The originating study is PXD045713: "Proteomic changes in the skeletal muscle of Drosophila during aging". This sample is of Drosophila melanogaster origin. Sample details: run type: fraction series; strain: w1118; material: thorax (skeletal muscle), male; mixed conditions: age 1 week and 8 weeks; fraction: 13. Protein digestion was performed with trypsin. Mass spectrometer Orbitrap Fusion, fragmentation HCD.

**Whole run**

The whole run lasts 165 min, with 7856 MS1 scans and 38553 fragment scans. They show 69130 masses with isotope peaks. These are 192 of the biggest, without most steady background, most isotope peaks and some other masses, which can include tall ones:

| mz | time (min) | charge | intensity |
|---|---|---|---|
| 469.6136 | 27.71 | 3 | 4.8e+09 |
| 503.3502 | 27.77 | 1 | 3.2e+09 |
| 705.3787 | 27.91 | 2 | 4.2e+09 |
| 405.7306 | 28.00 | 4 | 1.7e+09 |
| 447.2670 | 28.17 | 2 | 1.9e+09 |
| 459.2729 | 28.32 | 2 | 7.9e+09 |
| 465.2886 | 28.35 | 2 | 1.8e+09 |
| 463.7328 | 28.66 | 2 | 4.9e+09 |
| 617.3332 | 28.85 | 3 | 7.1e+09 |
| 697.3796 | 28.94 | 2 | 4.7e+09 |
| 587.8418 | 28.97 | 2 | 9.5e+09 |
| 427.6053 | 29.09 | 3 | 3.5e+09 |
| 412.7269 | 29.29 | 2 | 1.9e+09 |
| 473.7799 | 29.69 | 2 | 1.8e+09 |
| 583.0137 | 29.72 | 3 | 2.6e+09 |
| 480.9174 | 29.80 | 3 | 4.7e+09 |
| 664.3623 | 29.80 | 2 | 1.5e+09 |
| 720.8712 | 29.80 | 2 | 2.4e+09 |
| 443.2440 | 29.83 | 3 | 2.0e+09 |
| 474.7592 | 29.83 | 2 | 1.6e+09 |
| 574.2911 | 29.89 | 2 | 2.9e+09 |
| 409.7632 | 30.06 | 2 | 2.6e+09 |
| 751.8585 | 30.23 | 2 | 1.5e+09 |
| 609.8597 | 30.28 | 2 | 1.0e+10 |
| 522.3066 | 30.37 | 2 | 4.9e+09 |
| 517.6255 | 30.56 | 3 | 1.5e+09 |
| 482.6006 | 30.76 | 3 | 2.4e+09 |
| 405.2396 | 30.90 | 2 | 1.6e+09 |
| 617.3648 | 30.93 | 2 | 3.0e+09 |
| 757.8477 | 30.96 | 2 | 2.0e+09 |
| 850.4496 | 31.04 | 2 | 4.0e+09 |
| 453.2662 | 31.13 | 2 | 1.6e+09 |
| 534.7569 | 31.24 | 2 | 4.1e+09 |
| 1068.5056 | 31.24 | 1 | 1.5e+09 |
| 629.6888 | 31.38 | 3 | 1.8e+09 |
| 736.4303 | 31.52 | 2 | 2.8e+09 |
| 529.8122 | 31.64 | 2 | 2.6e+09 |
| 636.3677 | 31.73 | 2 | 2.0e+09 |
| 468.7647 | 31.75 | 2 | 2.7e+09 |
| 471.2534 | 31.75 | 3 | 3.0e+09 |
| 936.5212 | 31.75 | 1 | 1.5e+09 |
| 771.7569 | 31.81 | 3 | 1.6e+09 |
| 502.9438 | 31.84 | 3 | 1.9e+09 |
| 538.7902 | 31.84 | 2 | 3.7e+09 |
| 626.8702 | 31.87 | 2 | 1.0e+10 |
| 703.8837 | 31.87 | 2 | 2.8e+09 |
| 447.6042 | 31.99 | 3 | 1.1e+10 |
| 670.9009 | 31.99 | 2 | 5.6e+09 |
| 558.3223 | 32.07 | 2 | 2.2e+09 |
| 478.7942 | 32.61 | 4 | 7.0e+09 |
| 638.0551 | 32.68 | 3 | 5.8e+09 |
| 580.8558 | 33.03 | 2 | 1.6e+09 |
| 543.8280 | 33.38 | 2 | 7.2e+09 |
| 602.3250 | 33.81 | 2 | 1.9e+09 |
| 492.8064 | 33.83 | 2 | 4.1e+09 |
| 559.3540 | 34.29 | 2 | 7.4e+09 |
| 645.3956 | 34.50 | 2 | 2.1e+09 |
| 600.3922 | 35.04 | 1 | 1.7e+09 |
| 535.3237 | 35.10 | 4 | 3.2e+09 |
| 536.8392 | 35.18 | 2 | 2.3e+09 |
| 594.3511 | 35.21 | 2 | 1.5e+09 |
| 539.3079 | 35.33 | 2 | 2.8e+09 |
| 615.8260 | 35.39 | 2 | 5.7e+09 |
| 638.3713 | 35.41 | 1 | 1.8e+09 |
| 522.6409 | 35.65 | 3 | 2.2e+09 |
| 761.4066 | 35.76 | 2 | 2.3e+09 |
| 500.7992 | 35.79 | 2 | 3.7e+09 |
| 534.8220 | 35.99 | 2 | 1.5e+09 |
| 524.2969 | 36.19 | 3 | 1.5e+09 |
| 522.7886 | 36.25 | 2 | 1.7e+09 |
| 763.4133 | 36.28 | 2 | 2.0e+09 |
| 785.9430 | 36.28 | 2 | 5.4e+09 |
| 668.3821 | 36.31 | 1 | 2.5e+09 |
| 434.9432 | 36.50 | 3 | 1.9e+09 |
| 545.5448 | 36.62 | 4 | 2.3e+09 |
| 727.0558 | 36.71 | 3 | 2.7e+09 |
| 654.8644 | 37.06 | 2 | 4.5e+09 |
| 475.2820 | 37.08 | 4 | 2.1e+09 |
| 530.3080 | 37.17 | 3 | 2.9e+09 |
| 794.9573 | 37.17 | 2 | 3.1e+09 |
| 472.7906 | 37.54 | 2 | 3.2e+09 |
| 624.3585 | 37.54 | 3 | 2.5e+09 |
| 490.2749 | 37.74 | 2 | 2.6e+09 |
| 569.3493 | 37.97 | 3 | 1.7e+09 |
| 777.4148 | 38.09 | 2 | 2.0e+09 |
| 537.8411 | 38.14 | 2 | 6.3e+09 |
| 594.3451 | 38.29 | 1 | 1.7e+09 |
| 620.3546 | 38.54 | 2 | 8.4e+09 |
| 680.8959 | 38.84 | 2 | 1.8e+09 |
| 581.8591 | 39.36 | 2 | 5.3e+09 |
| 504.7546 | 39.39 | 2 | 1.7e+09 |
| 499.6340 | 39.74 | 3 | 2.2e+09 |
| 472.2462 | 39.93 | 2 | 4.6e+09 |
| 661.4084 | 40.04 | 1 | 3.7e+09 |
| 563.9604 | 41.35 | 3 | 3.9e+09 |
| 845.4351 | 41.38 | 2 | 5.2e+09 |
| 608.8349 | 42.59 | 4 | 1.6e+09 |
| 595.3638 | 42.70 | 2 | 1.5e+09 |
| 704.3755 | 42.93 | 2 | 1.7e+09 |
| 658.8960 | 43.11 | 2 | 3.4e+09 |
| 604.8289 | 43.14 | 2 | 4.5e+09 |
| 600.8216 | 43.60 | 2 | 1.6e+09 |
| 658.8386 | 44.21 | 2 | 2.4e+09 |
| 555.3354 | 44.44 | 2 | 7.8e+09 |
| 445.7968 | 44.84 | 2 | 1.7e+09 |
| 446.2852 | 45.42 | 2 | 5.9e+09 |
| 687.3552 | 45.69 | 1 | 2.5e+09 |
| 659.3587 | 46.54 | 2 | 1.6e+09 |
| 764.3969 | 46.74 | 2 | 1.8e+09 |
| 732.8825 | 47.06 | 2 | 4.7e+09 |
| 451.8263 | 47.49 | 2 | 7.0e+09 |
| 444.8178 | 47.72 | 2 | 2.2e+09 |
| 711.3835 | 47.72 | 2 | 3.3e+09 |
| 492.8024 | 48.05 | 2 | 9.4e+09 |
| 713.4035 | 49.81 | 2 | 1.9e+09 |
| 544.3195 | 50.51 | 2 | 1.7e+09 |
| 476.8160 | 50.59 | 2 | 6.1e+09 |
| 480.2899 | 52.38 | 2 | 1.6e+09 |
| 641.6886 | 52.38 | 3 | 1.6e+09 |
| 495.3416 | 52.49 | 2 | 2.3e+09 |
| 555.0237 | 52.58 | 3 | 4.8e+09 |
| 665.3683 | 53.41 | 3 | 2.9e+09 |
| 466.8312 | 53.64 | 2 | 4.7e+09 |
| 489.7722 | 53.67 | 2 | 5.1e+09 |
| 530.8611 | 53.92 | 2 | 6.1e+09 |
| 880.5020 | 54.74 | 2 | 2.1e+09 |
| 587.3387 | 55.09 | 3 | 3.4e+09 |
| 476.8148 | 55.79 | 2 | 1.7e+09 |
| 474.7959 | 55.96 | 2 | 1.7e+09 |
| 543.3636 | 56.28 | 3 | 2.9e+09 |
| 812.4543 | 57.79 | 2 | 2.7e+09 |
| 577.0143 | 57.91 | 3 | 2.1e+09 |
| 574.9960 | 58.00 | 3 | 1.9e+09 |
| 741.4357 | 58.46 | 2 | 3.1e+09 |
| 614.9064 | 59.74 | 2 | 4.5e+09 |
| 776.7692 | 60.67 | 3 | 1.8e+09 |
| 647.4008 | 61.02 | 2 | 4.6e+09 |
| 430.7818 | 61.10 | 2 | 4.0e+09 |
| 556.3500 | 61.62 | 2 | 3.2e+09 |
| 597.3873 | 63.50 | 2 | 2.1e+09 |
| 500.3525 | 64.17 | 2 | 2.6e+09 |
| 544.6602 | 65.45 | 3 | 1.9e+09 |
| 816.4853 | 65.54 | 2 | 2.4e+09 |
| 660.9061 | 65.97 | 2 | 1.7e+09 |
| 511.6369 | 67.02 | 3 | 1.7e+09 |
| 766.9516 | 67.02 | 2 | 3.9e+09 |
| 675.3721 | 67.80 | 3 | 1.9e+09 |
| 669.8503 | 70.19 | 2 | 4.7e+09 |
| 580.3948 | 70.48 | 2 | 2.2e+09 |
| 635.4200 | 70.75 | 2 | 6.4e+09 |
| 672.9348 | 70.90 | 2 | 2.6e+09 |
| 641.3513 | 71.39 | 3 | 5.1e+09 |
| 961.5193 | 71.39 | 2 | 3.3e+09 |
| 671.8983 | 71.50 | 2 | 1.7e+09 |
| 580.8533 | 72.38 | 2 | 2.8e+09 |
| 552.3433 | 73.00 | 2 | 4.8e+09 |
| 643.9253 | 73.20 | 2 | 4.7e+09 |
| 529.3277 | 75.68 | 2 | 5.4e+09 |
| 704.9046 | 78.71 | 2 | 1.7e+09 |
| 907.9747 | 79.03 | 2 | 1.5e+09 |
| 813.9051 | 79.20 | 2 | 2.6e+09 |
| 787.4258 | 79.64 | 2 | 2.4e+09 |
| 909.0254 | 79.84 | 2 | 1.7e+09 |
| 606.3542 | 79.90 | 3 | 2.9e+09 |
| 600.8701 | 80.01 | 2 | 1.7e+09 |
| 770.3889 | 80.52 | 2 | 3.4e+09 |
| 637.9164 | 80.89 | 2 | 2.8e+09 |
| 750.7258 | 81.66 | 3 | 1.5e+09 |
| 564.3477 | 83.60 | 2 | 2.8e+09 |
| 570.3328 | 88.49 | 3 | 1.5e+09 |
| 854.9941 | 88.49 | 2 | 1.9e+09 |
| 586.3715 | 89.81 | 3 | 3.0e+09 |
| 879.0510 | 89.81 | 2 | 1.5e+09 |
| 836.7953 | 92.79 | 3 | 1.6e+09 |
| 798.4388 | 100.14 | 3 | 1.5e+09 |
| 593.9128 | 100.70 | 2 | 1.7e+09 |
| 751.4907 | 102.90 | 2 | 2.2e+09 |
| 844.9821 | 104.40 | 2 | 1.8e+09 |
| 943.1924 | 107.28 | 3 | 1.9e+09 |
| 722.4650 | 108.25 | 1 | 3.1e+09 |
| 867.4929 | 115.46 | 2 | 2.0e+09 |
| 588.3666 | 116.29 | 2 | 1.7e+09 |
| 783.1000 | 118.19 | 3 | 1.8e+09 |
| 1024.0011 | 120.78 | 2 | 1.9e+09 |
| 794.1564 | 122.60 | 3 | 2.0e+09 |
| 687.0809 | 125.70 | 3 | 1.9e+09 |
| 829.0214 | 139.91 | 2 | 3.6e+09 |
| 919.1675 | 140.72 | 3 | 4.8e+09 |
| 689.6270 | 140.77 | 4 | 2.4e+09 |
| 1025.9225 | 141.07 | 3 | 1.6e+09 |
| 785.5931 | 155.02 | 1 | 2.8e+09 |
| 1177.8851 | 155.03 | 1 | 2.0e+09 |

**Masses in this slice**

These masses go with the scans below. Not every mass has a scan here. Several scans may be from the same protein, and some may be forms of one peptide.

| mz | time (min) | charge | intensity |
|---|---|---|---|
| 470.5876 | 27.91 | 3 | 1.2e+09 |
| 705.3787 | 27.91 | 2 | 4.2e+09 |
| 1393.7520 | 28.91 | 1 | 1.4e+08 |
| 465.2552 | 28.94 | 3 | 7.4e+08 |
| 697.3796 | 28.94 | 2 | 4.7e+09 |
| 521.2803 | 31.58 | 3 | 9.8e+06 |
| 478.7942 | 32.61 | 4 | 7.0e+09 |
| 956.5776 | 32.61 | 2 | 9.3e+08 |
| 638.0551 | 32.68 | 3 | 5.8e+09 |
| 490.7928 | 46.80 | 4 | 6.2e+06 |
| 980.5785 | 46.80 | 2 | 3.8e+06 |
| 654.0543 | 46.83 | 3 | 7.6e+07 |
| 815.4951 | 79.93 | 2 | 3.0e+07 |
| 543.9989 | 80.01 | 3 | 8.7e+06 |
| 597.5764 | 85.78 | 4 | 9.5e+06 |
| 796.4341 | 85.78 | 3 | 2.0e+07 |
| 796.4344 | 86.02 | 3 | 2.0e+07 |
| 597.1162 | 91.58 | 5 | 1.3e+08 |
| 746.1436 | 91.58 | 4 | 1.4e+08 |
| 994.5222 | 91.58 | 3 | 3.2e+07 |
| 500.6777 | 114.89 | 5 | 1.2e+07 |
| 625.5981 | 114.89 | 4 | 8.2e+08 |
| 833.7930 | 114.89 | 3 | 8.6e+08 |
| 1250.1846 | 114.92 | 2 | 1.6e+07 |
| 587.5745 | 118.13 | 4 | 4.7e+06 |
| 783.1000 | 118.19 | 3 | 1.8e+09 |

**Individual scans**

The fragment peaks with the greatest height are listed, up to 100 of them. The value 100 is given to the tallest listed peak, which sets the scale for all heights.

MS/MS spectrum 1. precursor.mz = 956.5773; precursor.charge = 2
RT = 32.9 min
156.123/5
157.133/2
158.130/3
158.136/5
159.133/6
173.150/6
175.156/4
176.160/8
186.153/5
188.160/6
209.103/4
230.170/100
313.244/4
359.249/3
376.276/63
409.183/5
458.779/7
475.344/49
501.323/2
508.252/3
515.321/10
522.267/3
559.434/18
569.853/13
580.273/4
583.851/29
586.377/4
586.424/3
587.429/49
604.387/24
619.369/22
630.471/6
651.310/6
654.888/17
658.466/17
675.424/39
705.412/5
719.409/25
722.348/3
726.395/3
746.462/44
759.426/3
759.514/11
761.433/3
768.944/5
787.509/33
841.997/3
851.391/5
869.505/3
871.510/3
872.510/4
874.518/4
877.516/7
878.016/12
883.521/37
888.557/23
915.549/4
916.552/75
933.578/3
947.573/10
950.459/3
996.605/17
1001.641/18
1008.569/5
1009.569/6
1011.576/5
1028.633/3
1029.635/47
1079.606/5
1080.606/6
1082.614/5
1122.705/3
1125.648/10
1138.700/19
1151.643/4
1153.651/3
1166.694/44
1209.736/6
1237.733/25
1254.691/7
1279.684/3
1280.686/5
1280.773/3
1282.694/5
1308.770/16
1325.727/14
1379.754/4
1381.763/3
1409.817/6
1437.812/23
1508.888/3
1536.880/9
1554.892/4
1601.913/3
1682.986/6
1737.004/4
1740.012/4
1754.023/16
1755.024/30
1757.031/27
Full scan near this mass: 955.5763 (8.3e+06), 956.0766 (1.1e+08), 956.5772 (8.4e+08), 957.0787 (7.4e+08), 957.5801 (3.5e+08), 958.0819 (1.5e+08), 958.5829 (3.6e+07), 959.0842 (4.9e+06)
Top hit: (tmt)-K(tmt)AEELHAAEVK(tmt)
Match confidence: 99%
Fragment annotation:
y1 376.276
y2 475.344
y3 604.387
y4 675.424
y5 746.462
y6 883.521
y7 996.605
y8 1125.648
y9 1254.691
y10 1325.727
b1 587.429
b2 658.466
b3 787.509
b4 916.552
b5 1029.635
b5++ 515.321
b6 1166.694
b6++ 583.851
b7 1237.733
b7++ 619.369
b8 1308.770
b8++ 654.888
b9 1437.812
b9++ 719.409
b10 1536.880
b10++ 768.944
y1-NH3 359.249
y3-H2O 586.377
a1 559.434
a2 630.471
a3 759.514
a4 888.557
a5 1001.641
a6 1138.700
a7 1209.736
a8 1280.773
a9 1409.817
a10 1508.888
parent-H2O++ 947.573
internal HA 209.103
internal HAAE 409.183
whole tag 230.170

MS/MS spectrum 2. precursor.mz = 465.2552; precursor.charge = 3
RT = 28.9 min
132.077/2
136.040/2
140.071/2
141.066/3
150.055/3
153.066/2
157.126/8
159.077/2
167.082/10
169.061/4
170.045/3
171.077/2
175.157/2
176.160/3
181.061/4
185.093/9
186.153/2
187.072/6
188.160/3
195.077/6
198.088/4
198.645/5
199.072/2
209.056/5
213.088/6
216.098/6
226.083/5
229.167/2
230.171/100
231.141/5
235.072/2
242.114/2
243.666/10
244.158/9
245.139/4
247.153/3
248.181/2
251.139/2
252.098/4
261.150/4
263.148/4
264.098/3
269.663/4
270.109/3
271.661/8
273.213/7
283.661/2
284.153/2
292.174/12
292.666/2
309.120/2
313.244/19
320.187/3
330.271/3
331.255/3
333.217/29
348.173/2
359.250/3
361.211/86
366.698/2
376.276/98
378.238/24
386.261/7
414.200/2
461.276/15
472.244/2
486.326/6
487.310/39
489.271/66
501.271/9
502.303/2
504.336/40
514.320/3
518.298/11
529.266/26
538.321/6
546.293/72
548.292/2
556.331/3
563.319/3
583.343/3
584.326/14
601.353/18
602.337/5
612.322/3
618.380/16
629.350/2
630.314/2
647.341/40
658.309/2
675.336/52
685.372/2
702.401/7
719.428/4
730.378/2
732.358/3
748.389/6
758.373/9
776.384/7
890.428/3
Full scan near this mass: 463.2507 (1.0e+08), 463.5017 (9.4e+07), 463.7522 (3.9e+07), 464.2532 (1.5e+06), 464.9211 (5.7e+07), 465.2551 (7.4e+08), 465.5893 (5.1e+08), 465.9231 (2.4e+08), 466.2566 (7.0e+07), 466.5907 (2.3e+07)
Top hit: (tmt)-MQGETNQK(tmt)
Match confidence: 99%
Fragment annotation:
y1 376.276
y2 504.336
y3 618.380
y4 719.428
b1 361.211
b2 489.271
b3 546.293
b4 675.336
b5 776.384
b6 890.428
y1-NH3 359.250
y2-H2O 486.326
y2-NH3 487.310
y2-NH3++ 244.158
y3-NH3 601.353
y4-NH3 702.401
b2-NH3 472.244
b3-NH3 529.266
b4-NH3 658.309
b5-H2O 758.373
a1 333.217
a2 461.276
a3 518.298
a4 647.341
a5 748.389
internal GE-CO 159.077
internal GE-H2O 169.061
internal GE 187.072
internal TN-H2O 198.088
internal TN 216.098
whole tag 230.171

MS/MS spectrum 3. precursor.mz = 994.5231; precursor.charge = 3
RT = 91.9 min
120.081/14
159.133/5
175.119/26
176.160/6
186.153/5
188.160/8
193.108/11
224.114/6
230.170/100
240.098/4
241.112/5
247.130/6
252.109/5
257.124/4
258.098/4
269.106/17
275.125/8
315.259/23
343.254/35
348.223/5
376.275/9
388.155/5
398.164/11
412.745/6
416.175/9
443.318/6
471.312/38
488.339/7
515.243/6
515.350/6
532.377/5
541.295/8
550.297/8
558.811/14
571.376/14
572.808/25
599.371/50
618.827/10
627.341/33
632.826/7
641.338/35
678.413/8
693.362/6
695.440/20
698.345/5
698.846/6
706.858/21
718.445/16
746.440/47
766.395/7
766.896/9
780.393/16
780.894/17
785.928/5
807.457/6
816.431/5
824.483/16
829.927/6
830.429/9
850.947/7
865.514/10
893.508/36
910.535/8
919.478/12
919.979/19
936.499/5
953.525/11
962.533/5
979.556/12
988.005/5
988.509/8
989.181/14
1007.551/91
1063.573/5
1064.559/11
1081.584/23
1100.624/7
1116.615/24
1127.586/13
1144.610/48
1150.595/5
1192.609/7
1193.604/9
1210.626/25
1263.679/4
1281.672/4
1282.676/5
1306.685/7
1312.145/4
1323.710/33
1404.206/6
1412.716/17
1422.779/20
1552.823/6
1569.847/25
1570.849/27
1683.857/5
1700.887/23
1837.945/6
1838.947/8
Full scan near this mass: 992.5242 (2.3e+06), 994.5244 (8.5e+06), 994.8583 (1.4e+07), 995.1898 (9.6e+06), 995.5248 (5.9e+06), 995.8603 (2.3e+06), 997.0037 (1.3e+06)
Top hit: (tmt)-LQQFFNHHMFVLEQEEYK(tmt)R
Match confidence: 99%
Fragment annotation:
y1 175.119
y2 532.377
y3 695.440
y3++ 348.223
y4 824.483
y4++ 412.745
y5 953.525
y6 1081.584
y6++ 541.295
y7 1210.626
y8 1323.710
y9 1422.779
y10 1569.847
y11 1700.887
y11++ 850.947
y12 1837.945
y12++ 919.478
y13++ 988.005
b1 343.254
b2 471.312
b3 599.371
b4 746.440
b5 893.508
b6 1007.551
b7 1144.610
b7++ 572.808
b8 1281.672
b8++ 641.338
b9 1412.716
b9++ 706.858
b10++ 780.393
b11++ 829.927
y2-NH3 515.350
y3-NH3 678.413
y4-NH3 807.457
y5-NH3 936.499
y6-H2O 1063.573
y6-NH3 1064.559
y7-H2O 1192.609
y7-NH3 1193.604
y8-NH3 1306.685
y10-NH3 1552.823
y11-NH3 1683.857
b7-NH3 1127.586
b8-NH3++ 632.826
b9-NH3++ 698.345
a1 315.259
a2 443.318
a3 571.376
a4 718.445
a5 865.514
a6 979.556
a7 1116.615
parent-H2O+++ 988.509
internal NH-CO 224.114
internal HM-CO 241.112
internal HH-CO 247.130
internal NH 252.109
internal QQ 257.124
internal HM 269.106
internal HH 275.125
internal HMF 416.175
internal HMFV 515.243
imm F 120.081
whole tag 230.170
b9-NH3++ isotope 698.846
b10++ isotope 780.894
b11++ isotope 830.429
y12++ isotope 919.979
b8 isotope 1282.676
y10 isotope 1570.849
y12 isotope 1838.947

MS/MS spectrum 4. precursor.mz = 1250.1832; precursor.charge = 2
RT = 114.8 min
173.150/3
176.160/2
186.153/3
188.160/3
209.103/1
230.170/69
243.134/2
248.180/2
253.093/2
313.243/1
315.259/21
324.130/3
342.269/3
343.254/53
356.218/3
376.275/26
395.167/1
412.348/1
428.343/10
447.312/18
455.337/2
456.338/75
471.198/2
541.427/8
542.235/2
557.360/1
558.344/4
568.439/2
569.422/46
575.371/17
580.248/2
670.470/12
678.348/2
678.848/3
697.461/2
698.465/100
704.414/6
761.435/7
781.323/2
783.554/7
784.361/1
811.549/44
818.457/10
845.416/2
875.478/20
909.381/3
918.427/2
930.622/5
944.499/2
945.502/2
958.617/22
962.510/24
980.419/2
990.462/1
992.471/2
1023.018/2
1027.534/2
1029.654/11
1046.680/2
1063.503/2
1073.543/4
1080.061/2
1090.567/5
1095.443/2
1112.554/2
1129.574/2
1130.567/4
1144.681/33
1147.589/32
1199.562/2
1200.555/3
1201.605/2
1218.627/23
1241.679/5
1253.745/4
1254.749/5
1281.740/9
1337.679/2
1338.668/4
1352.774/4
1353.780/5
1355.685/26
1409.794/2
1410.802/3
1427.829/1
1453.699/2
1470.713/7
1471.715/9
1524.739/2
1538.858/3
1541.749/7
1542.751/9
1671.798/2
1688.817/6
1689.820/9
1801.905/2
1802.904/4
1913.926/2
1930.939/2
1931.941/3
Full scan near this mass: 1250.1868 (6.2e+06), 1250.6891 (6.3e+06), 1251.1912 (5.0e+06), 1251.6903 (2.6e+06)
Top hit: (tmt)-LLIEIFADHAGQSGGGEQAK(tmt)
Match confidence: 99%
Fragment annotation:
y1 376.275
y2 447.312
y3 575.371
y4 704.414
y5 761.435
y6 818.457
y7 875.478
y8 962.510
y9 1090.567
y10 1147.589
y11 1218.627
y12 1355.685
y12++ 678.348
y13 1470.713
y14 1541.749
y15 1688.817
y16 1801.905
y17 1930.939
b1 343.254
b2 456.338
b3 569.422
b4 698.465
b5 811.549
b6 958.617
b7 1029.654
b8 1144.681
b9 1281.740
b10 1352.774
b11 1409.794
y3-H2O 557.360
y3-NH3 558.344
y8-H2O 944.499
y9-NH3 1073.543
y10-H2O 1129.574
y10-NH3 1130.567
y11-NH3 1201.605
y12-H2O 1337.679
y12-NH3 1338.668
y13-NH3 1453.699
y15-NH3 1671.798
y17-NH3 1913.926
a1 315.259
a2 428.343
a3 541.427
a4 670.470
a5 783.554
a6 930.622
a9 1253.745
parent-NH3++ 1241.679
internal HA 209.103
internal IE 243.134
internal DH 253.093
internal ADH 324.130
internal LIE 356.218
internal ADHA 395.167
internal FADH 471.198
whole tag 230.170
y12++ isotope 678.848
y8-H2O isotope 945.502
a9 isotope 1254.749
b10 isotope 1353.780
b11 isotope 1410.802
y13 isotope 1471.715
y14 isotope 1542.751
y15 isotope 1689.820
y16 isotope 1802.904
y17 isotope 1931.941

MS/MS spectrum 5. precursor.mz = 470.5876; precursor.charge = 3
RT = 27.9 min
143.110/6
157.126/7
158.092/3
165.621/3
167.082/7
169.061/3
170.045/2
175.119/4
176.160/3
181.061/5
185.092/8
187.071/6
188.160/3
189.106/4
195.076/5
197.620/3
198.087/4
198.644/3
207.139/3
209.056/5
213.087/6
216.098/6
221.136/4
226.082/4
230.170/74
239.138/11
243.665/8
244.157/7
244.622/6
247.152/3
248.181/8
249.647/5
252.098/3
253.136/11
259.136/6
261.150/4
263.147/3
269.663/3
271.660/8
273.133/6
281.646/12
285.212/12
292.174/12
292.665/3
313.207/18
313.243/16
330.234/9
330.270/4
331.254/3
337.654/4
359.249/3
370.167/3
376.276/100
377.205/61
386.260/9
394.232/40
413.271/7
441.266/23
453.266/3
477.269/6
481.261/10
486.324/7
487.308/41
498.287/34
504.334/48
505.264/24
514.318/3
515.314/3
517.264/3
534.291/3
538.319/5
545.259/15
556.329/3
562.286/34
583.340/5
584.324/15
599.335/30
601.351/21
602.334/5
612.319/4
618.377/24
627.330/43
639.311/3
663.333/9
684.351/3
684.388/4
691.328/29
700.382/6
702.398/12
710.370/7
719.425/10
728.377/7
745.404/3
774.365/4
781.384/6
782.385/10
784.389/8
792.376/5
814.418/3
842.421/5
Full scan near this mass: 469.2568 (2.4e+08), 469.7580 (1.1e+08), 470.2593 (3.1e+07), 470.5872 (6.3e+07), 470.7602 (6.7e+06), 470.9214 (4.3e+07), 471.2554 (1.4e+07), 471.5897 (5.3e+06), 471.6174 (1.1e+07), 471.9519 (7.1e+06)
Against scan 2, this peptide measures about 16.00 Da heavier. Recurring here: that scan's y1, y2, y3 and y4. Shifted by that mass: scan 2's b1 to 377.205, b2 to 505.264, b3 to 562.286, b4 to 691.328, b5 to 792.376.
Top hit: (tmt)-M(ox)QGETNQK(tmt)
Match confidence: 99%
Fragment annotation:
y1 376.276
y2 504.334
y3 618.377
y4 719.425
b1 377.205
b2 505.264
b3 562.286
b4 691.328
b5 792.376
y1-NH3 359.249
y2-H2O 486.324
y2-NH3 487.308
y2-NH3++ 244.157
y3-NH3 601.351
y4-NH3 702.398
b2-CH4SO 441.266
b3-CH4SO 498.287
b3-NH3 545.259
b4-CH4SO 627.330
b5-CH4SO 728.377
b5-H2O 774.365
b6-CH4SO 842.421
a2 477.269
a3 534.291
a4 663.333
whole tag 230.170

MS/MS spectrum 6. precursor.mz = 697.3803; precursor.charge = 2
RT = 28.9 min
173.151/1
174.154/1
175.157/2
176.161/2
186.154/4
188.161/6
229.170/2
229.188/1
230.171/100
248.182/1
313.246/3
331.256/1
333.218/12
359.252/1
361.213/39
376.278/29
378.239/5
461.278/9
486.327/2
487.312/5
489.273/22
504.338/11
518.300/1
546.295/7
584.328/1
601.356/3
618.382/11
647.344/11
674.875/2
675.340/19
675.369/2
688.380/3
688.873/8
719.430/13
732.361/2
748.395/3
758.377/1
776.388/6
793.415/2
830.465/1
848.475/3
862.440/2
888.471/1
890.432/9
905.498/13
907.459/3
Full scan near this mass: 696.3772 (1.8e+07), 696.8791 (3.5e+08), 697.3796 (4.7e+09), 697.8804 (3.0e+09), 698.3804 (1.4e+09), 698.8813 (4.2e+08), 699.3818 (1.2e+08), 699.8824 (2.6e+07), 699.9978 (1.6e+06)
Same neutral mass as scan 2, at another charge and at about the same time. Shared peaks include that scan's b3, b4, b5, b6, y1, y2, y3 and y4.
Top hit: (tmt)-MQGETNQK(tmt)
Match confidence: 99%
Fragment annotation:
y1 376.278
y2 504.338
y3 618.382
y4 719.430
y5 848.475
y6 905.498
b1 361.213
b2 489.273
b3 546.295
b4 675.340
b5 776.388
b6 890.432
y1-NH3 359.252
y2-H2O 486.327
y2-NH3 487.312
y3-NH3 601.356
y5-H2O 830.465
y6-NH3 888.471
b5-H2O 758.377
a1 333.218
a2 461.278
a3 518.300
a4 647.344
a5 748.395
a6 862.440
parent-H2O++ 688.380
parent-NH3++ 688.873
whole tag 230.171

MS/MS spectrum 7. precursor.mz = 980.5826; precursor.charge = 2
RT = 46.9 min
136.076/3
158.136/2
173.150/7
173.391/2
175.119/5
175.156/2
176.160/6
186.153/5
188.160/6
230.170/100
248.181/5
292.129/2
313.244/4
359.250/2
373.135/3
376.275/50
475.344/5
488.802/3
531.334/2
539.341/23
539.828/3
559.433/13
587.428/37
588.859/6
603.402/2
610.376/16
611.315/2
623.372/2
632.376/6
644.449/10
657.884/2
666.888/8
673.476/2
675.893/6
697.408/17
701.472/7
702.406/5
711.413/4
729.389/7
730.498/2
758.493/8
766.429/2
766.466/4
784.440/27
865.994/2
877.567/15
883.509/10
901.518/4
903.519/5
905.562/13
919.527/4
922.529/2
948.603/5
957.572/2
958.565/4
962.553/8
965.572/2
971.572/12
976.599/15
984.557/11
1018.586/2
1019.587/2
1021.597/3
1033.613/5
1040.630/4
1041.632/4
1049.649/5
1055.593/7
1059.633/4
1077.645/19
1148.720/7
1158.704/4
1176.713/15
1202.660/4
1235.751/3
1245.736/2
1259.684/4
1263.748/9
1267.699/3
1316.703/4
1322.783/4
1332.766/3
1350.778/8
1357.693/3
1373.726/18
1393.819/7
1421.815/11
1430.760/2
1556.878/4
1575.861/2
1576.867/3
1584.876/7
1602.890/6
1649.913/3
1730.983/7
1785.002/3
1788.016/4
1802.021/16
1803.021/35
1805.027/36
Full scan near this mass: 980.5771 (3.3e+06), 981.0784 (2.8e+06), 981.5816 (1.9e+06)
Top hit: (tmt)-K(tmt)GGGFATVSSAYK(tmt)
Match confidence: 90%
Fragment annotation:
y1 376.275
y2 539.341
y3 610.376
y4 697.408
y5 784.440
y6 883.509
y7 984.557
y8 1055.593
y9 1202.660
y10 1259.684
y11 1316.703
y12 1373.726
b1 587.428
b2 644.449
b3 701.472
b4 758.493
b5 905.562
b6 976.599
b6++ 488.802
b7 1077.645
b8 1176.713
b8++ 588.859
b9 1263.748
b9++ 632.376
b10 1350.778
b10++ 675.893
b11 1421.815
b11++ 711.413
b12 1584.876
y1-NH3 359.250
y5-H2O 766.429
b7-H2O 1059.633
b8-H2O 1158.704
b9-H2O 1245.736
b9-H2O++ 623.372
b10-H2O 1332.766
b10-H2O++ 666.888
b11-H2O++ 702.406
a1 559.433
a3 673.476
a4 730.498
a5 877.567
a6 948.603
a7 1049.649
a8 1148.720
a9 1235.751
a10 1322.783
a11 1393.819
a12 1556.878
parent-H2O++ 971.572
imm Y 136.076
whole tag 230.170

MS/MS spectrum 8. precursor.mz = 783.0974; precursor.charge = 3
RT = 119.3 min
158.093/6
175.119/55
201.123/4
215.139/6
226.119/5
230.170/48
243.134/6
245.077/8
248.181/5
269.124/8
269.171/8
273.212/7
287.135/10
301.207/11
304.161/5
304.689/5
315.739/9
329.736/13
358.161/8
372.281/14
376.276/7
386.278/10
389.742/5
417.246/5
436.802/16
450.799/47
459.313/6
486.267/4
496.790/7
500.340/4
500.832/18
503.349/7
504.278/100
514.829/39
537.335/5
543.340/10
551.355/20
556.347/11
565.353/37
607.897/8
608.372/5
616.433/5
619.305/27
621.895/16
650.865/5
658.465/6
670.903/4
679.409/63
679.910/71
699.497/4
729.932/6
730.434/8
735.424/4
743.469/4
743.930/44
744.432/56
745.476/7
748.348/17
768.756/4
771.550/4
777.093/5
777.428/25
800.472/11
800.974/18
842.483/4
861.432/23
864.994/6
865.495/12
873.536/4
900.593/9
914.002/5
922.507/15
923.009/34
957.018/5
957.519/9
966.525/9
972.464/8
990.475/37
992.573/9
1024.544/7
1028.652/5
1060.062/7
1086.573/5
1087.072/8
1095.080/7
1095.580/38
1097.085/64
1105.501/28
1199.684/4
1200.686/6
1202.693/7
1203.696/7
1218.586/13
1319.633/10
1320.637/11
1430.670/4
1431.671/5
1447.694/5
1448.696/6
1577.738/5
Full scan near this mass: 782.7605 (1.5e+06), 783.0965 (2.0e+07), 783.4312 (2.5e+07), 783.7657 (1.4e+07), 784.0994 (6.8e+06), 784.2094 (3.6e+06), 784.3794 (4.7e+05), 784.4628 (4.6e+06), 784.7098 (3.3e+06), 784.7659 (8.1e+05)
Top hit: (tmt)-AK(tmt)LEQTLDELEDSLER
Match confidence: 99%
Fragment annotation:
y1 175.119
y2 304.161
y3 417.246
y4 504.278
y5 619.305
y6 748.348
y7 861.432
y8 990.475
y9 1105.501
y10 1218.586
y11 1319.633
y12 1447.694
b1 301.207
b2 658.465
b2++ 329.736
b3 771.550
b3++ 386.278
b4 900.593
b4++ 450.799
b5 1028.652
b5++ 514.829
b6++ 565.353
b7++ 621.895
b8++ 679.409
b9++ 743.930
b10++ 800.472
b11++ 864.994
b12++ 922.507
y1-NH3 158.093
y2-NH3 287.135
y4-H2O 486.267
y8-H2O 972.464
y12-NH3 1430.670
b6-H2O++ 556.347
b9-NH3++ 735.424
b12-NH3++ 914.002
b13-H2O++ 957.018
a1 273.212
parent-H2O+++ 777.093
parent-NH3+++ 777.428
internal SL 201.123
internal TL 215.139
internal LE 243.134
internal DE 245.077
internal LDE 358.161
whole tag 230.170
b8++ isotope 679.910
b9++ isotope 744.432
b10++ isotope 800.974
b13-H2O++ isotope 957.519
y11 isotope 1320.637
y12-NH3 isotope 1431.671
y12 isotope 1448.696

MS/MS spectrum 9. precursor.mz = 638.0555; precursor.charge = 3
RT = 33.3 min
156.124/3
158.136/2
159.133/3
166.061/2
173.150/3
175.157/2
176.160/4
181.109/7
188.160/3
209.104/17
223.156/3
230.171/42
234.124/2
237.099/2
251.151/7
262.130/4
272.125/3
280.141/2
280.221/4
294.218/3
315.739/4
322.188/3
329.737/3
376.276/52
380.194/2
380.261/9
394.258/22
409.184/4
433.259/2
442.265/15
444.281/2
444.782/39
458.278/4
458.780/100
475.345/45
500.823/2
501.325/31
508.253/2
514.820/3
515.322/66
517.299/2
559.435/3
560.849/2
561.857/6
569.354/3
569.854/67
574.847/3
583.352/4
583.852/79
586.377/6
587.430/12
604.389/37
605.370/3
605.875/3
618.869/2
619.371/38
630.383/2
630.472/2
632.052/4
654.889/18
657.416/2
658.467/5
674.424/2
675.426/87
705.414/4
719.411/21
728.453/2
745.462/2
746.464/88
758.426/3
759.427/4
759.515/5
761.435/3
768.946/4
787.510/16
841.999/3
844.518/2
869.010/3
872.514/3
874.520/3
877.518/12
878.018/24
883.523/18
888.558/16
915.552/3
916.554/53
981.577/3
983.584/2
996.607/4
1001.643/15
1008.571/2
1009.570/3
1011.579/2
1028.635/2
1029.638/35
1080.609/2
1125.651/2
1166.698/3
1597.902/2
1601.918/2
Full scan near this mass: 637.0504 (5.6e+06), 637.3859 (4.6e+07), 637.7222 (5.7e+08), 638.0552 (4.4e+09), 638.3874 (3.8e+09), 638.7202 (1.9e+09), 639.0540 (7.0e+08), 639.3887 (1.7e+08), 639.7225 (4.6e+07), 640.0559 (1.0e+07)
The same neutral mass as scan 1, at another charge and at about the same time. Shared peaks include scan 1's y1, y2, y3, y4, y5, y6, y7 and y8.
Top hit: (tmt)-K(tmt)AEELHAAEVK(tmt)
Match confidence: 99%
Fragment annotation:
y1 376.276
y2 475.345
y3 604.389
y4 675.426
y5 746.464
y6 883.523
y6++ 442.265
y7 996.607
y8 1125.651
b1 587.430
b1++ 294.218
b2 658.467
b2++ 329.737
b3 787.510
b3++ 394.258
b4 916.554
b4++ 458.780
b5 1029.638
b5++ 515.322
b6 1166.698
b6++ 583.852
b7++ 619.371
b8++ 654.889
b9++ 719.411
b10++ 768.946
y3-H2O 586.377
y4-H2O 657.416
y5-H2O 728.453
y6-H2O++ 433.259
b6-H2O++ 574.847
a1 559.435
a2 630.472
a3 759.515
a4 888.558
a5 1001.643
parent-H2O+++ 632.052
internal HA-CO 181.109
internal HA 209.104
internal LH-CO 223.156
internal LH 251.151
internal AAE 272.125
internal HAA 280.141
internal LHA 322.188
internal ELH 380.194
internal HAAE 409.184
whole tag 230.171

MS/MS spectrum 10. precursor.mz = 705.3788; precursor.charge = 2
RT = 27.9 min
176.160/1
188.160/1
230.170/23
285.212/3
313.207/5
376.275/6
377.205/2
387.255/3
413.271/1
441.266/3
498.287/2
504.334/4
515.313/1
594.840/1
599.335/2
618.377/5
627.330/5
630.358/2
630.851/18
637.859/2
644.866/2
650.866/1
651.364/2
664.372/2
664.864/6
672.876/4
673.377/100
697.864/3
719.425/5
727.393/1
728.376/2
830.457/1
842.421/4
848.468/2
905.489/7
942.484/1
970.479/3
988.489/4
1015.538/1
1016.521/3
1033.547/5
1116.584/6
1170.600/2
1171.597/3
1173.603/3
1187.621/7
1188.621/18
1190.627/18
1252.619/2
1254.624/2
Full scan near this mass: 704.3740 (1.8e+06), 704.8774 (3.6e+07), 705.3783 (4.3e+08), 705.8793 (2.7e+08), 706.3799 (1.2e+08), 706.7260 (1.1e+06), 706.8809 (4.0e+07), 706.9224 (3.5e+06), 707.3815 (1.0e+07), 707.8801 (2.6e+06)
Same neutral mass as scan 5, in a different charge state and at about the same time. Recurring here: that scan's b1, y1, y2, y3 and y4.
Top hit: (tmt)-M(ox)QGETNQK(tmt)
Match confidence: 90%
Fragment annotation:
y1 376.275
y2 504.334
y3 618.377
y4 719.425
y5 848.468
y6 905.489
y7 1033.547
b1 377.205
y5-H2O 830.457
y7-H2O 1015.538
y7-NH3 1016.521
b2-CH4SO 441.266
b3-CH4SO 498.287
b4-CH4SO 627.330
b5-CH4SO 728.376
b6-CH4SO 842.421
b7-CH4SO 970.479
parent-CH4SO++ 673.377
whole tag 230.170

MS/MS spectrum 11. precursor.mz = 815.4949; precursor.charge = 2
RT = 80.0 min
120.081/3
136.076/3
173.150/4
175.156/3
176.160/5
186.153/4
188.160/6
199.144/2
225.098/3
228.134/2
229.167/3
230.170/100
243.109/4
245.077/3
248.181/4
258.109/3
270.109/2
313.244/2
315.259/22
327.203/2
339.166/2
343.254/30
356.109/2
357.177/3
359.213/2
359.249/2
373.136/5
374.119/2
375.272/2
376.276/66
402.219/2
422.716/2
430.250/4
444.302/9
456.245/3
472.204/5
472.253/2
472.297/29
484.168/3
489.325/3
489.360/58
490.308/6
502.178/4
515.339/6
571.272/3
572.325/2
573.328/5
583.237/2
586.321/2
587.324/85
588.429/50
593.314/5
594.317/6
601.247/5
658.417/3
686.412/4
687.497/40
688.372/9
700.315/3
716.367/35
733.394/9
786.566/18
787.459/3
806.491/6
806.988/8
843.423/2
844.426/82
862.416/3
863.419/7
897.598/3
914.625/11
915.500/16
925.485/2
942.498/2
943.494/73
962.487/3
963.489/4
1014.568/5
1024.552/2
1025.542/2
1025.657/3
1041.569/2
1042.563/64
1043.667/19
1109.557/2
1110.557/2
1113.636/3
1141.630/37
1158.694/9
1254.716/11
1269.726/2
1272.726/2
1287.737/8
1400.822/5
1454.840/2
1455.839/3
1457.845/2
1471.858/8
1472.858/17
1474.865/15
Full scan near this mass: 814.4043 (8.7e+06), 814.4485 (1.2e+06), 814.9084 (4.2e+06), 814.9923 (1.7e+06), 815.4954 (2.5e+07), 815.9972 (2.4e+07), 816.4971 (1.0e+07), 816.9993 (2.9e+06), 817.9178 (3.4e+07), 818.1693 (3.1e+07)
Top hit: (tmt)-LEDEQVVVLK(tmt)
Match confidence: 99%
Fragment annotation:
y1 376.276
y2 489.360
y3 588.429
y4 687.497
y5 786.566
y6 914.625
y7 1043.667
y8 1158.694
y9 1287.737
b1 343.254
b2 472.297
b3 587.324
b4 716.367
b5 844.426
b6 943.494
b7 1042.563
b8 1141.630
b9 1254.716
y1-NH3 359.249
y6-NH3 897.598
y7-H2O 1025.657
y9-H2O 1269.726
b6-H2O 925.485
b7-H2O 1024.552
b7-NH3 1025.542
a1 315.259
a2 444.302
a4 688.372
a6 915.500
a7 1014.568
a8 1113.636
parent-H2O++ 806.491
parent-NH3++ 806.988
internal VV 199.144
internal QV 228.134
internal ED 245.077
internal EQ 258.109
internal QVV 327.203
internal EQV-H2O 339.166
internal EDE-H2O 356.109
internal EQV 357.177
internal DEQ 373.136
internal EDE 374.119
internal EQVV 456.245
internal DEQV 472.204
internal EDEQ 502.178
whole tag 230.170

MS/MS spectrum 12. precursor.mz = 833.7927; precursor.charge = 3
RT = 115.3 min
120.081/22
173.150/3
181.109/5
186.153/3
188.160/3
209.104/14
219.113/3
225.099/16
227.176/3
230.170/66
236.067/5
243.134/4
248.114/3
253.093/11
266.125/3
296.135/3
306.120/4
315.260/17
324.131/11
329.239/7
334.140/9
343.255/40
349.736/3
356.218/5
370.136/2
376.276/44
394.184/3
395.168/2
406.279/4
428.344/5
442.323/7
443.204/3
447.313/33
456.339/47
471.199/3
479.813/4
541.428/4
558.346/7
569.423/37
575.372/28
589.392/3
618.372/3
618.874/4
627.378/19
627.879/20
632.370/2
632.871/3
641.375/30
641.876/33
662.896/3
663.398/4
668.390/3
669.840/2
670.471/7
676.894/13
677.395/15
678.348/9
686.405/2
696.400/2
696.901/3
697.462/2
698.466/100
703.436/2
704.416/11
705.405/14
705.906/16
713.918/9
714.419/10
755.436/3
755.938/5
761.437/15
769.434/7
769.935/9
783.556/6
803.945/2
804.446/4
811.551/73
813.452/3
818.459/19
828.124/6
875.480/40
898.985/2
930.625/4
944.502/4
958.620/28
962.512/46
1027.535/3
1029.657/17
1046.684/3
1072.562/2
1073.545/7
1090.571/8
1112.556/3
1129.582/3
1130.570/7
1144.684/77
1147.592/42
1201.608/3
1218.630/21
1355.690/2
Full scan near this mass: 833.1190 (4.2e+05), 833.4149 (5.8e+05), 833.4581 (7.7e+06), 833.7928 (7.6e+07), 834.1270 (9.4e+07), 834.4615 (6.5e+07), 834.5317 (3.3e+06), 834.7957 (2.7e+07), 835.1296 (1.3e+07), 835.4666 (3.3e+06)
The same neutral mass as scan 4, in a different charge state. The peaks in common include scan 4's y6, y7, y8, y9, y10, y11, y12 and y12++.
Top hit: (tmt)-LLIEIFADHAGQSGGGEQAK(tmt)
Match confidence: 99%
Fragment annotation:
y1 376.276
y2 447.313
y3 575.372
y4 704.416
y5 761.437
y6 818.459
y7 875.480
y8 962.512
y9 1090.571
y10 1147.592
y11 1218.630
y12 1355.690
y12++ 678.348
b1 343.255
b2 456.339
b3 569.423
b4 698.466
b5 811.551
b6 958.620
b7 1029.657
b8 1144.684
b9++ 641.375
b10++ 676.894
b11++ 705.405
b12++ 769.434
y3-NH3 558.346
y4-H2O 686.405
y8-H2O 944.502
y9-H2O 1072.562
y9-NH3 1073.545
y10-H2O 1129.582
y10-NH3 1130.570
y11-NH3 1201.608
y12-NH3++ 669.840
b9-H2O++ 632.370
b11-H2O++ 696.400
b13-H2O++ 803.945
a1 315.260
a2 428.344
a3 541.428
a4 670.471
a5 783.556
a6 930.625
parent-NH3+++ 828.124
internal HA-CO 181.109
internal HA 209.104
internal FA 219.113
internal DH-CO 225.099
internal LI 227.176
internal IE 243.134
internal DH 253.093
internal HAG 266.125
internal ADH 324.131
internal FAD 334.140
internal LIE 356.218
internal HAGQ 394.184
internal ADHA 395.168
internal FADH 471.199
imm F 120.081
whole tag 230.170
b9-H2O++ isotope 632.871
b9++ isotope 641.876
b10++ isotope 677.395
b11-H2O++ isotope 696.901
b11++ isotope 705.906
b12++ isotope 769.935
b13-H2O++ isotope 804.446

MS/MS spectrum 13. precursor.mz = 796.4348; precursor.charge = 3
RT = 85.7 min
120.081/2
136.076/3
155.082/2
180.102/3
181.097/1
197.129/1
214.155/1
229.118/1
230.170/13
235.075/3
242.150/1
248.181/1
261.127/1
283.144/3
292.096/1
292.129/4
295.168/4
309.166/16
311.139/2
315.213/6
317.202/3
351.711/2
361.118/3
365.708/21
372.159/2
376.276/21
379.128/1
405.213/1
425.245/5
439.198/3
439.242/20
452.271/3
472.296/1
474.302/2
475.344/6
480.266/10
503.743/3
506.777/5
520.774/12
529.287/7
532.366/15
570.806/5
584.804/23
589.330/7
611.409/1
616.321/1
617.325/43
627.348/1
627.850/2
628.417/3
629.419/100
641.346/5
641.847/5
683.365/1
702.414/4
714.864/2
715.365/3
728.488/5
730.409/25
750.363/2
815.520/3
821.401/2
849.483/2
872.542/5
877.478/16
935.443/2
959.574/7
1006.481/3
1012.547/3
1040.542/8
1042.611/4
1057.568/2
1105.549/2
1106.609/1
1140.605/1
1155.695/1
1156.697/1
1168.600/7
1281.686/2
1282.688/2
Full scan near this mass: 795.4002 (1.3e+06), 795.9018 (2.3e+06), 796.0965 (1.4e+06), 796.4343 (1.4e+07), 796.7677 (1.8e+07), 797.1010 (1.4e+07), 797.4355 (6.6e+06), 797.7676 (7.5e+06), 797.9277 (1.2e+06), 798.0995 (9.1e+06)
Top hit: (tmt)-SYHIFYQIM(ox)SGSVPGVK(tmt)
Match confidence: 99%
Fragment annotation:
y1 376.276
y2 475.344
y3 532.366
y4 629.419
y4++ 315.213
y5 728.488
y6 815.520
y7 872.542
y8 959.574
y9 1106.609
b1 317.202
b2 480.266
b3 617.325
b3++ 309.166
b4 730.409
b4++ 365.708
b5 877.478
b5++ 439.242
b6 1040.542
b6++ 520.774
b7 1168.600
b7++ 584.804
b8 1281.686
b8++ 641.346
b9++ 714.864
y4-H2O 611.409
y9-CH4SO 1042.611
y10-CH4SO 1155.695
b12-H2O++ 821.401
a2 452.271
a3 589.330
a4 702.414
a5 849.483
a6 1012.547
a7 1140.605
internal PG 155.082
internal VP 197.129
internal QI-CO 214.155
internal M(ox)S 235.075
internal QI 242.150
internal IM(ox) 261.127
internal FY-CO 283.144
internal M(ox)SG 292.096
internal YQ 292.129
internal FY 311.139
internal M(ox)SGS 379.128
internal YQI 405.213
internal FYQ 439.198
imm F 120.081
imm Y 136.076
whole tag 230.170
b8++ isotope 641.847
b9++ isotope 715.365
y10-CH4SO isotope 1156.697
b8 isotope 1282.688

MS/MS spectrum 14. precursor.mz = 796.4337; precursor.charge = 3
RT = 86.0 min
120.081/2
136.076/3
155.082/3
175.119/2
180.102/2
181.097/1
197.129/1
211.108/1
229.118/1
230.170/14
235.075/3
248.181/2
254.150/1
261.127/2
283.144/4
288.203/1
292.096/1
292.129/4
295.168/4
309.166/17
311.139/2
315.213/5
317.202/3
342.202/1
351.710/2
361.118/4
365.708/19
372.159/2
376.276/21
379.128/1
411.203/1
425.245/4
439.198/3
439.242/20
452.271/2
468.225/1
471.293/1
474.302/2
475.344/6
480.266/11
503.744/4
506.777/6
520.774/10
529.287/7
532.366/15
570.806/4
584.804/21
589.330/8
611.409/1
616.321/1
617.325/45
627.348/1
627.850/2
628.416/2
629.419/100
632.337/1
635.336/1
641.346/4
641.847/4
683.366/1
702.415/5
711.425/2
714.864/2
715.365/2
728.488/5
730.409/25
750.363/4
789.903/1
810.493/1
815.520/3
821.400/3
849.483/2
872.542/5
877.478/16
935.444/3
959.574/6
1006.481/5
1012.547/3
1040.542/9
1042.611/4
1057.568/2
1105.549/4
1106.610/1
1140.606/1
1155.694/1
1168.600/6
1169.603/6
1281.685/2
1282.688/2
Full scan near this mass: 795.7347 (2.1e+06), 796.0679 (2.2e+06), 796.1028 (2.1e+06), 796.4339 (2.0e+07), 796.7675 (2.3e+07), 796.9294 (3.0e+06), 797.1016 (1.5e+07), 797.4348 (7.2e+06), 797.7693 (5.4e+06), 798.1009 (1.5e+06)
Same precursor as scan 13 and at about the same time. The peaks in common include scan 13's y3, y4, y4++, y5, y6, y7, y8 and y9.
Top hit: (tmt)-SYHIFYQIM(ox)SGSVPGVK(tmt)
Match confidence: 99%
Fragment annotation:
y1 376.276
y2 475.344
y3 532.366
y4 629.419
y4++ 315.213
y5 728.488
y6 815.520
y7 872.542
y8 959.574
y9 1106.610
b1 317.202
b2 480.266
b3 617.325
b3++ 309.166
b4 730.409
b4++ 365.708
b5 877.478
b5++ 439.242
b6 1040.542
b6++ 520.774
b7 1168.600
b7++ 584.804
b8 1281.685
b8++ 641.346
b9++ 714.864
y4-H2O 611.409
y9-CH4SO 1042.611
y10-CH4SO 1155.694
b8-H2O++ 632.337
b12-H2O++ 821.400
a2 452.271
a3 589.330
a4 702.415
a5 849.483
a6 1012.547
a7 1140.606
internal PG 155.082
internal VP 197.129
internal M(ox)S 235.075
internal VPG 254.150
internal IM(ox) 261.127
internal FY-CO 283.144
internal M(ox)SG 292.096
internal YQ 292.129
internal FY 311.139
internal M(ox)SGS 379.128
internal FYQ 439.198
imm F 120.081
imm Y 136.076
whole tag 230.170
b8++ isotope 641.847
b9++ isotope 715.365
b7 isotope 1169.603
b8 isotope 1282.688

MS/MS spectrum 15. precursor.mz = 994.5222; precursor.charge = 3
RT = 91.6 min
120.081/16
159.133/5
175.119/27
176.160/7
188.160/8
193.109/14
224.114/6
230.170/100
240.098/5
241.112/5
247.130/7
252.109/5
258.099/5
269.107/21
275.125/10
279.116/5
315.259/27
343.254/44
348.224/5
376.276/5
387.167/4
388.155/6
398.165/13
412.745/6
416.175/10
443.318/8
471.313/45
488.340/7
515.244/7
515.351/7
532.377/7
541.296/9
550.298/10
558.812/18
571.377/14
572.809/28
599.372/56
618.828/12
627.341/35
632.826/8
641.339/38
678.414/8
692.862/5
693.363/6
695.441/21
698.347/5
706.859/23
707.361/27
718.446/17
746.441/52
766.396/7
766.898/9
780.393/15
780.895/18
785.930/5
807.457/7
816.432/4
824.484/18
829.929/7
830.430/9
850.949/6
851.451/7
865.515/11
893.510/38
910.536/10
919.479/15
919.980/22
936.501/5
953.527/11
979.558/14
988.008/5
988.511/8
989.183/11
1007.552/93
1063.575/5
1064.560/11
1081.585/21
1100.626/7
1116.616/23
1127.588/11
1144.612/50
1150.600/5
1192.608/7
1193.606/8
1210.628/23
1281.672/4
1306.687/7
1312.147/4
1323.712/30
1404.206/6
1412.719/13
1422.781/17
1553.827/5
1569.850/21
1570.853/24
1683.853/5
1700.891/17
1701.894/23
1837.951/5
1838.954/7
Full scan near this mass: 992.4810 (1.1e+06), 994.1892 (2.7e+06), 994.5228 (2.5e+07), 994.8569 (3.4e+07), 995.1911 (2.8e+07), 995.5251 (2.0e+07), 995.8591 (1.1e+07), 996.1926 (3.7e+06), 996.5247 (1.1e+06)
Same precursor as scan 3 and at about the same time. Recurring here: scan 3's y8, y9, y10, y11, y11++, y12, y12++ and y13++.
Top hit: (tmt)-LQQFFNHHMFVLEQEEYK(tmt)R
Match confidence: 99%
Fragment annotation:
y1 175.119
y2 532.377
y3 695.441
y3++ 348.224
y4 824.484
y4++ 412.745
y5 953.527
y6 1081.585
y6++ 541.296
y7 1210.628
y8 1323.712
y9 1422.781
y10 1569.850
y11 1700.891
y11++ 850.949
y12 1837.951
y12++ 919.479
y13++ 988.008
b1 343.254
b2 471.313
b3 599.372
b4 746.441
b5 893.510
b6 1007.552
b7 1144.612
b7++ 572.809
b8 1281.672
b8++ 641.339
b9 1412.719
b9++ 706.859
b10++ 780.393
b11++ 829.929
y2-NH3 515.351
y3-NH3 678.414
y4-NH3 807.457
y5-NH3 936.501
y6-H2O 1063.575
y6-NH3 1064.560
y7-H2O 1192.608
y7-NH3 1193.606
y8-NH3 1306.687
y11-NH3 1683.853
b7-NH3 1127.588
b8-NH3++ 632.826
b9-NH3++ 698.347
a1 315.259
a2 443.318
a3 571.377
a4 718.446
a5 865.515
a6 979.558
a7 1116.616
parent-H2O+++ 988.511
internal NH-CO 224.114
internal HM-CO 241.112
internal HH-CO 247.130
internal NH 252.109
internal HM 269.107
internal HH 275.125
internal MF 279.116
internal HMF 416.175
internal HMFV 515.244
imm F 120.081
whole tag 230.170
b9++ isotope 707.361
b10++ isotope 780.895
b11++ isotope 830.430
y11++ isotope 851.451
y12++ isotope 919.980
y10 isotope 1570.853
y11 isotope 1701.894
y12 isotope 1838.954

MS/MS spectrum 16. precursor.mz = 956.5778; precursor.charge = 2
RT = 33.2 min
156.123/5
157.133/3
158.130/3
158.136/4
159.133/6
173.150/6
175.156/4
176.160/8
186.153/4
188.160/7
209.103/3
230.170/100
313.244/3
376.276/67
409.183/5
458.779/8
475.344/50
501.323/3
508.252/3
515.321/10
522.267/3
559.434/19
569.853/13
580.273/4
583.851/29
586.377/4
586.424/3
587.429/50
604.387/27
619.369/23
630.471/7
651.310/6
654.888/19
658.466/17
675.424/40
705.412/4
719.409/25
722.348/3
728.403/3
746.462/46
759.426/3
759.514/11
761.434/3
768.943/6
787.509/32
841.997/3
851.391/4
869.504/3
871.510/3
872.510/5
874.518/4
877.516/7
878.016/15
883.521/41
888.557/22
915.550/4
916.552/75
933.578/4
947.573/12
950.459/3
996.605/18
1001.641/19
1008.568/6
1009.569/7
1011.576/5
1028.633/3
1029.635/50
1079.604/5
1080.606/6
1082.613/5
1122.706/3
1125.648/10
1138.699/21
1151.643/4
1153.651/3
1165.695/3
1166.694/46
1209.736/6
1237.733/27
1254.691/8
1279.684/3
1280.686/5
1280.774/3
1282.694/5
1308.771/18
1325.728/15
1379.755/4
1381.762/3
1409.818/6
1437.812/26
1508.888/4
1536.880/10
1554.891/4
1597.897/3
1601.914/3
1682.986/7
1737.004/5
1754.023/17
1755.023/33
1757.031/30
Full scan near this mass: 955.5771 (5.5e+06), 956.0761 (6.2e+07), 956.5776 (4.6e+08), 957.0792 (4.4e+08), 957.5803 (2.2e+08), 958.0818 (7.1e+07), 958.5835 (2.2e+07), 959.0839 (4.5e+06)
The same precursor as scan 1 and at about the same time. Recurring here: scan 1's y3, y4, y5, y6, y7, y8, y9 and y10.
Top hit: (tmt)-K(tmt)AEELHAAEVK(tmt)
Match confidence: 99%
Fragment annotation:
y1 376.276
y2 475.344
y3 604.387
y4 675.424
y5 746.462
y6 883.521
y7 996.605
y8 1125.648
y9 1254.691
y10 1325.728
b1 587.429
b2 658.466
b3 787.509
b4 916.552
b5 1029.635
b5++ 515.321
b6 1166.694
b6++ 583.851
b7 1237.733
b7++ 619.369
b8 1308.771
b8++ 654.888
b9 1437.812
b9++ 719.409
b10 1536.880
b10++ 768.943
y3-H2O 586.377
a1 559.434
a2 630.471
a3 759.514
a4 888.557
a5 1001.641
a6 1138.699
a7 1209.736
a8 1280.774
a9 1409.818
a10 1508.888
parent-H2O++ 947.573
internal HA 209.103
internal HAAE 409.183
whole tag 230.170

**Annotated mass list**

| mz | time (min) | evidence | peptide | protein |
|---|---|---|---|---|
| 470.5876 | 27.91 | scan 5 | (tmt)-M(ox)QGETNQK(tmt) | Mhc |
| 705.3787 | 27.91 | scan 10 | (tmt)-M(ox)QGETNQK(tmt) | Mhc |
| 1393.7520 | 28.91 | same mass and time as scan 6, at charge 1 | (tmt)-MQGETNQK(tmt) | Mhc |
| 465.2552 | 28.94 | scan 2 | (tmt)-MQGETNQK(tmt) | Mhc |
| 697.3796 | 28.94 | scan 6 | (tmt)-MQGETNQK(tmt) | Mhc |
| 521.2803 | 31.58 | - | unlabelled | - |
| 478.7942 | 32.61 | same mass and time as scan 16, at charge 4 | (tmt)-K(tmt)AEELHAAEVK(tmt) | Mhc |
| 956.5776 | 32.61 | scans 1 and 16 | (tmt)-K(tmt)AEELHAAEVK(tmt) | Mhc |
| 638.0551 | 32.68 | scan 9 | (tmt)-K(tmt)AEELHAAEVK(tmt) | Mhc |
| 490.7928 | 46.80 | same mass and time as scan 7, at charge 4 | (tmt)-K(tmt)GGGFATVSSAYK(tmt) | Mhc |
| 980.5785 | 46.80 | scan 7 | (tmt)-K(tmt)GGGFATVSSAYK(tmt) | Mhc |
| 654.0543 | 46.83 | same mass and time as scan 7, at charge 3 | (tmt)-K(tmt)GGGFATVSSAYK(tmt) | Mhc |
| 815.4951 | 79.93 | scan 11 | (tmt)-LEDEQVVVLK(tmt) | Mhc |
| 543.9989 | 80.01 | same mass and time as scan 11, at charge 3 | (tmt)-LEDEQVVVLK(tmt) | Mhc |
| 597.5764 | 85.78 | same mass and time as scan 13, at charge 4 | (tmt)-SYHIFYQIM(ox)SGSVPGVK(tmt) | Mhc |
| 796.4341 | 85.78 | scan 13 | (tmt)-SYHIFYQIM(ox)SGSVPGVK(tmt) | Mhc |
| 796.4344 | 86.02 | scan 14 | (tmt)-SYHIFYQIM(ox)SGSVPGVK(tmt) | Mhc |
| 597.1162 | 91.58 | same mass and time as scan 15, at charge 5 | (tmt)-LQQFFNHHMFVLEQEEYK(tmt)R | a variant or close relative of Mhc |
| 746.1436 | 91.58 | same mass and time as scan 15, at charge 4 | (tmt)-LQQFFNHHMFVLEQEEYK(tmt)R | a variant or close relative of Mhc |
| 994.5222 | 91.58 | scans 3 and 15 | (tmt)-LQQFFNHHMFVLEQEEYK(tmt)R | a variant or close relative of Mhc |
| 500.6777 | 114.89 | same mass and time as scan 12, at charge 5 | (tmt)-LLIEIFADHAGQSGGGEQAK(tmt) | Mhc |
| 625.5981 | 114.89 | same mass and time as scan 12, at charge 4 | (tmt)-LLIEIFADHAGQSGGGEQAK(tmt) | Mhc |
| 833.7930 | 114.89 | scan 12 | (tmt)-LLIEIFADHAGQSGGGEQAK(tmt) | Mhc |
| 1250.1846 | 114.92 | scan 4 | (tmt)-LLIEIFADHAGQSGGGEQAK(tmt) | Mhc |
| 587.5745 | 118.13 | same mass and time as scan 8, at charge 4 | (tmt)-AK(tmt)LEQTLDELEDSLER | Mhc |
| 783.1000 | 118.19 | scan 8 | (tmt)-AK(tmt)LEQTLDELEDSLER | Mhc |

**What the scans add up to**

- Scans 1, 2, 3, 4, 5, 6, 7, 8, 9, 10, 11, 12, 13, 14, 15 and 16: 8 peptides of Myosin heavy chain, muscle (Mhc, P05661) or of its close relatives.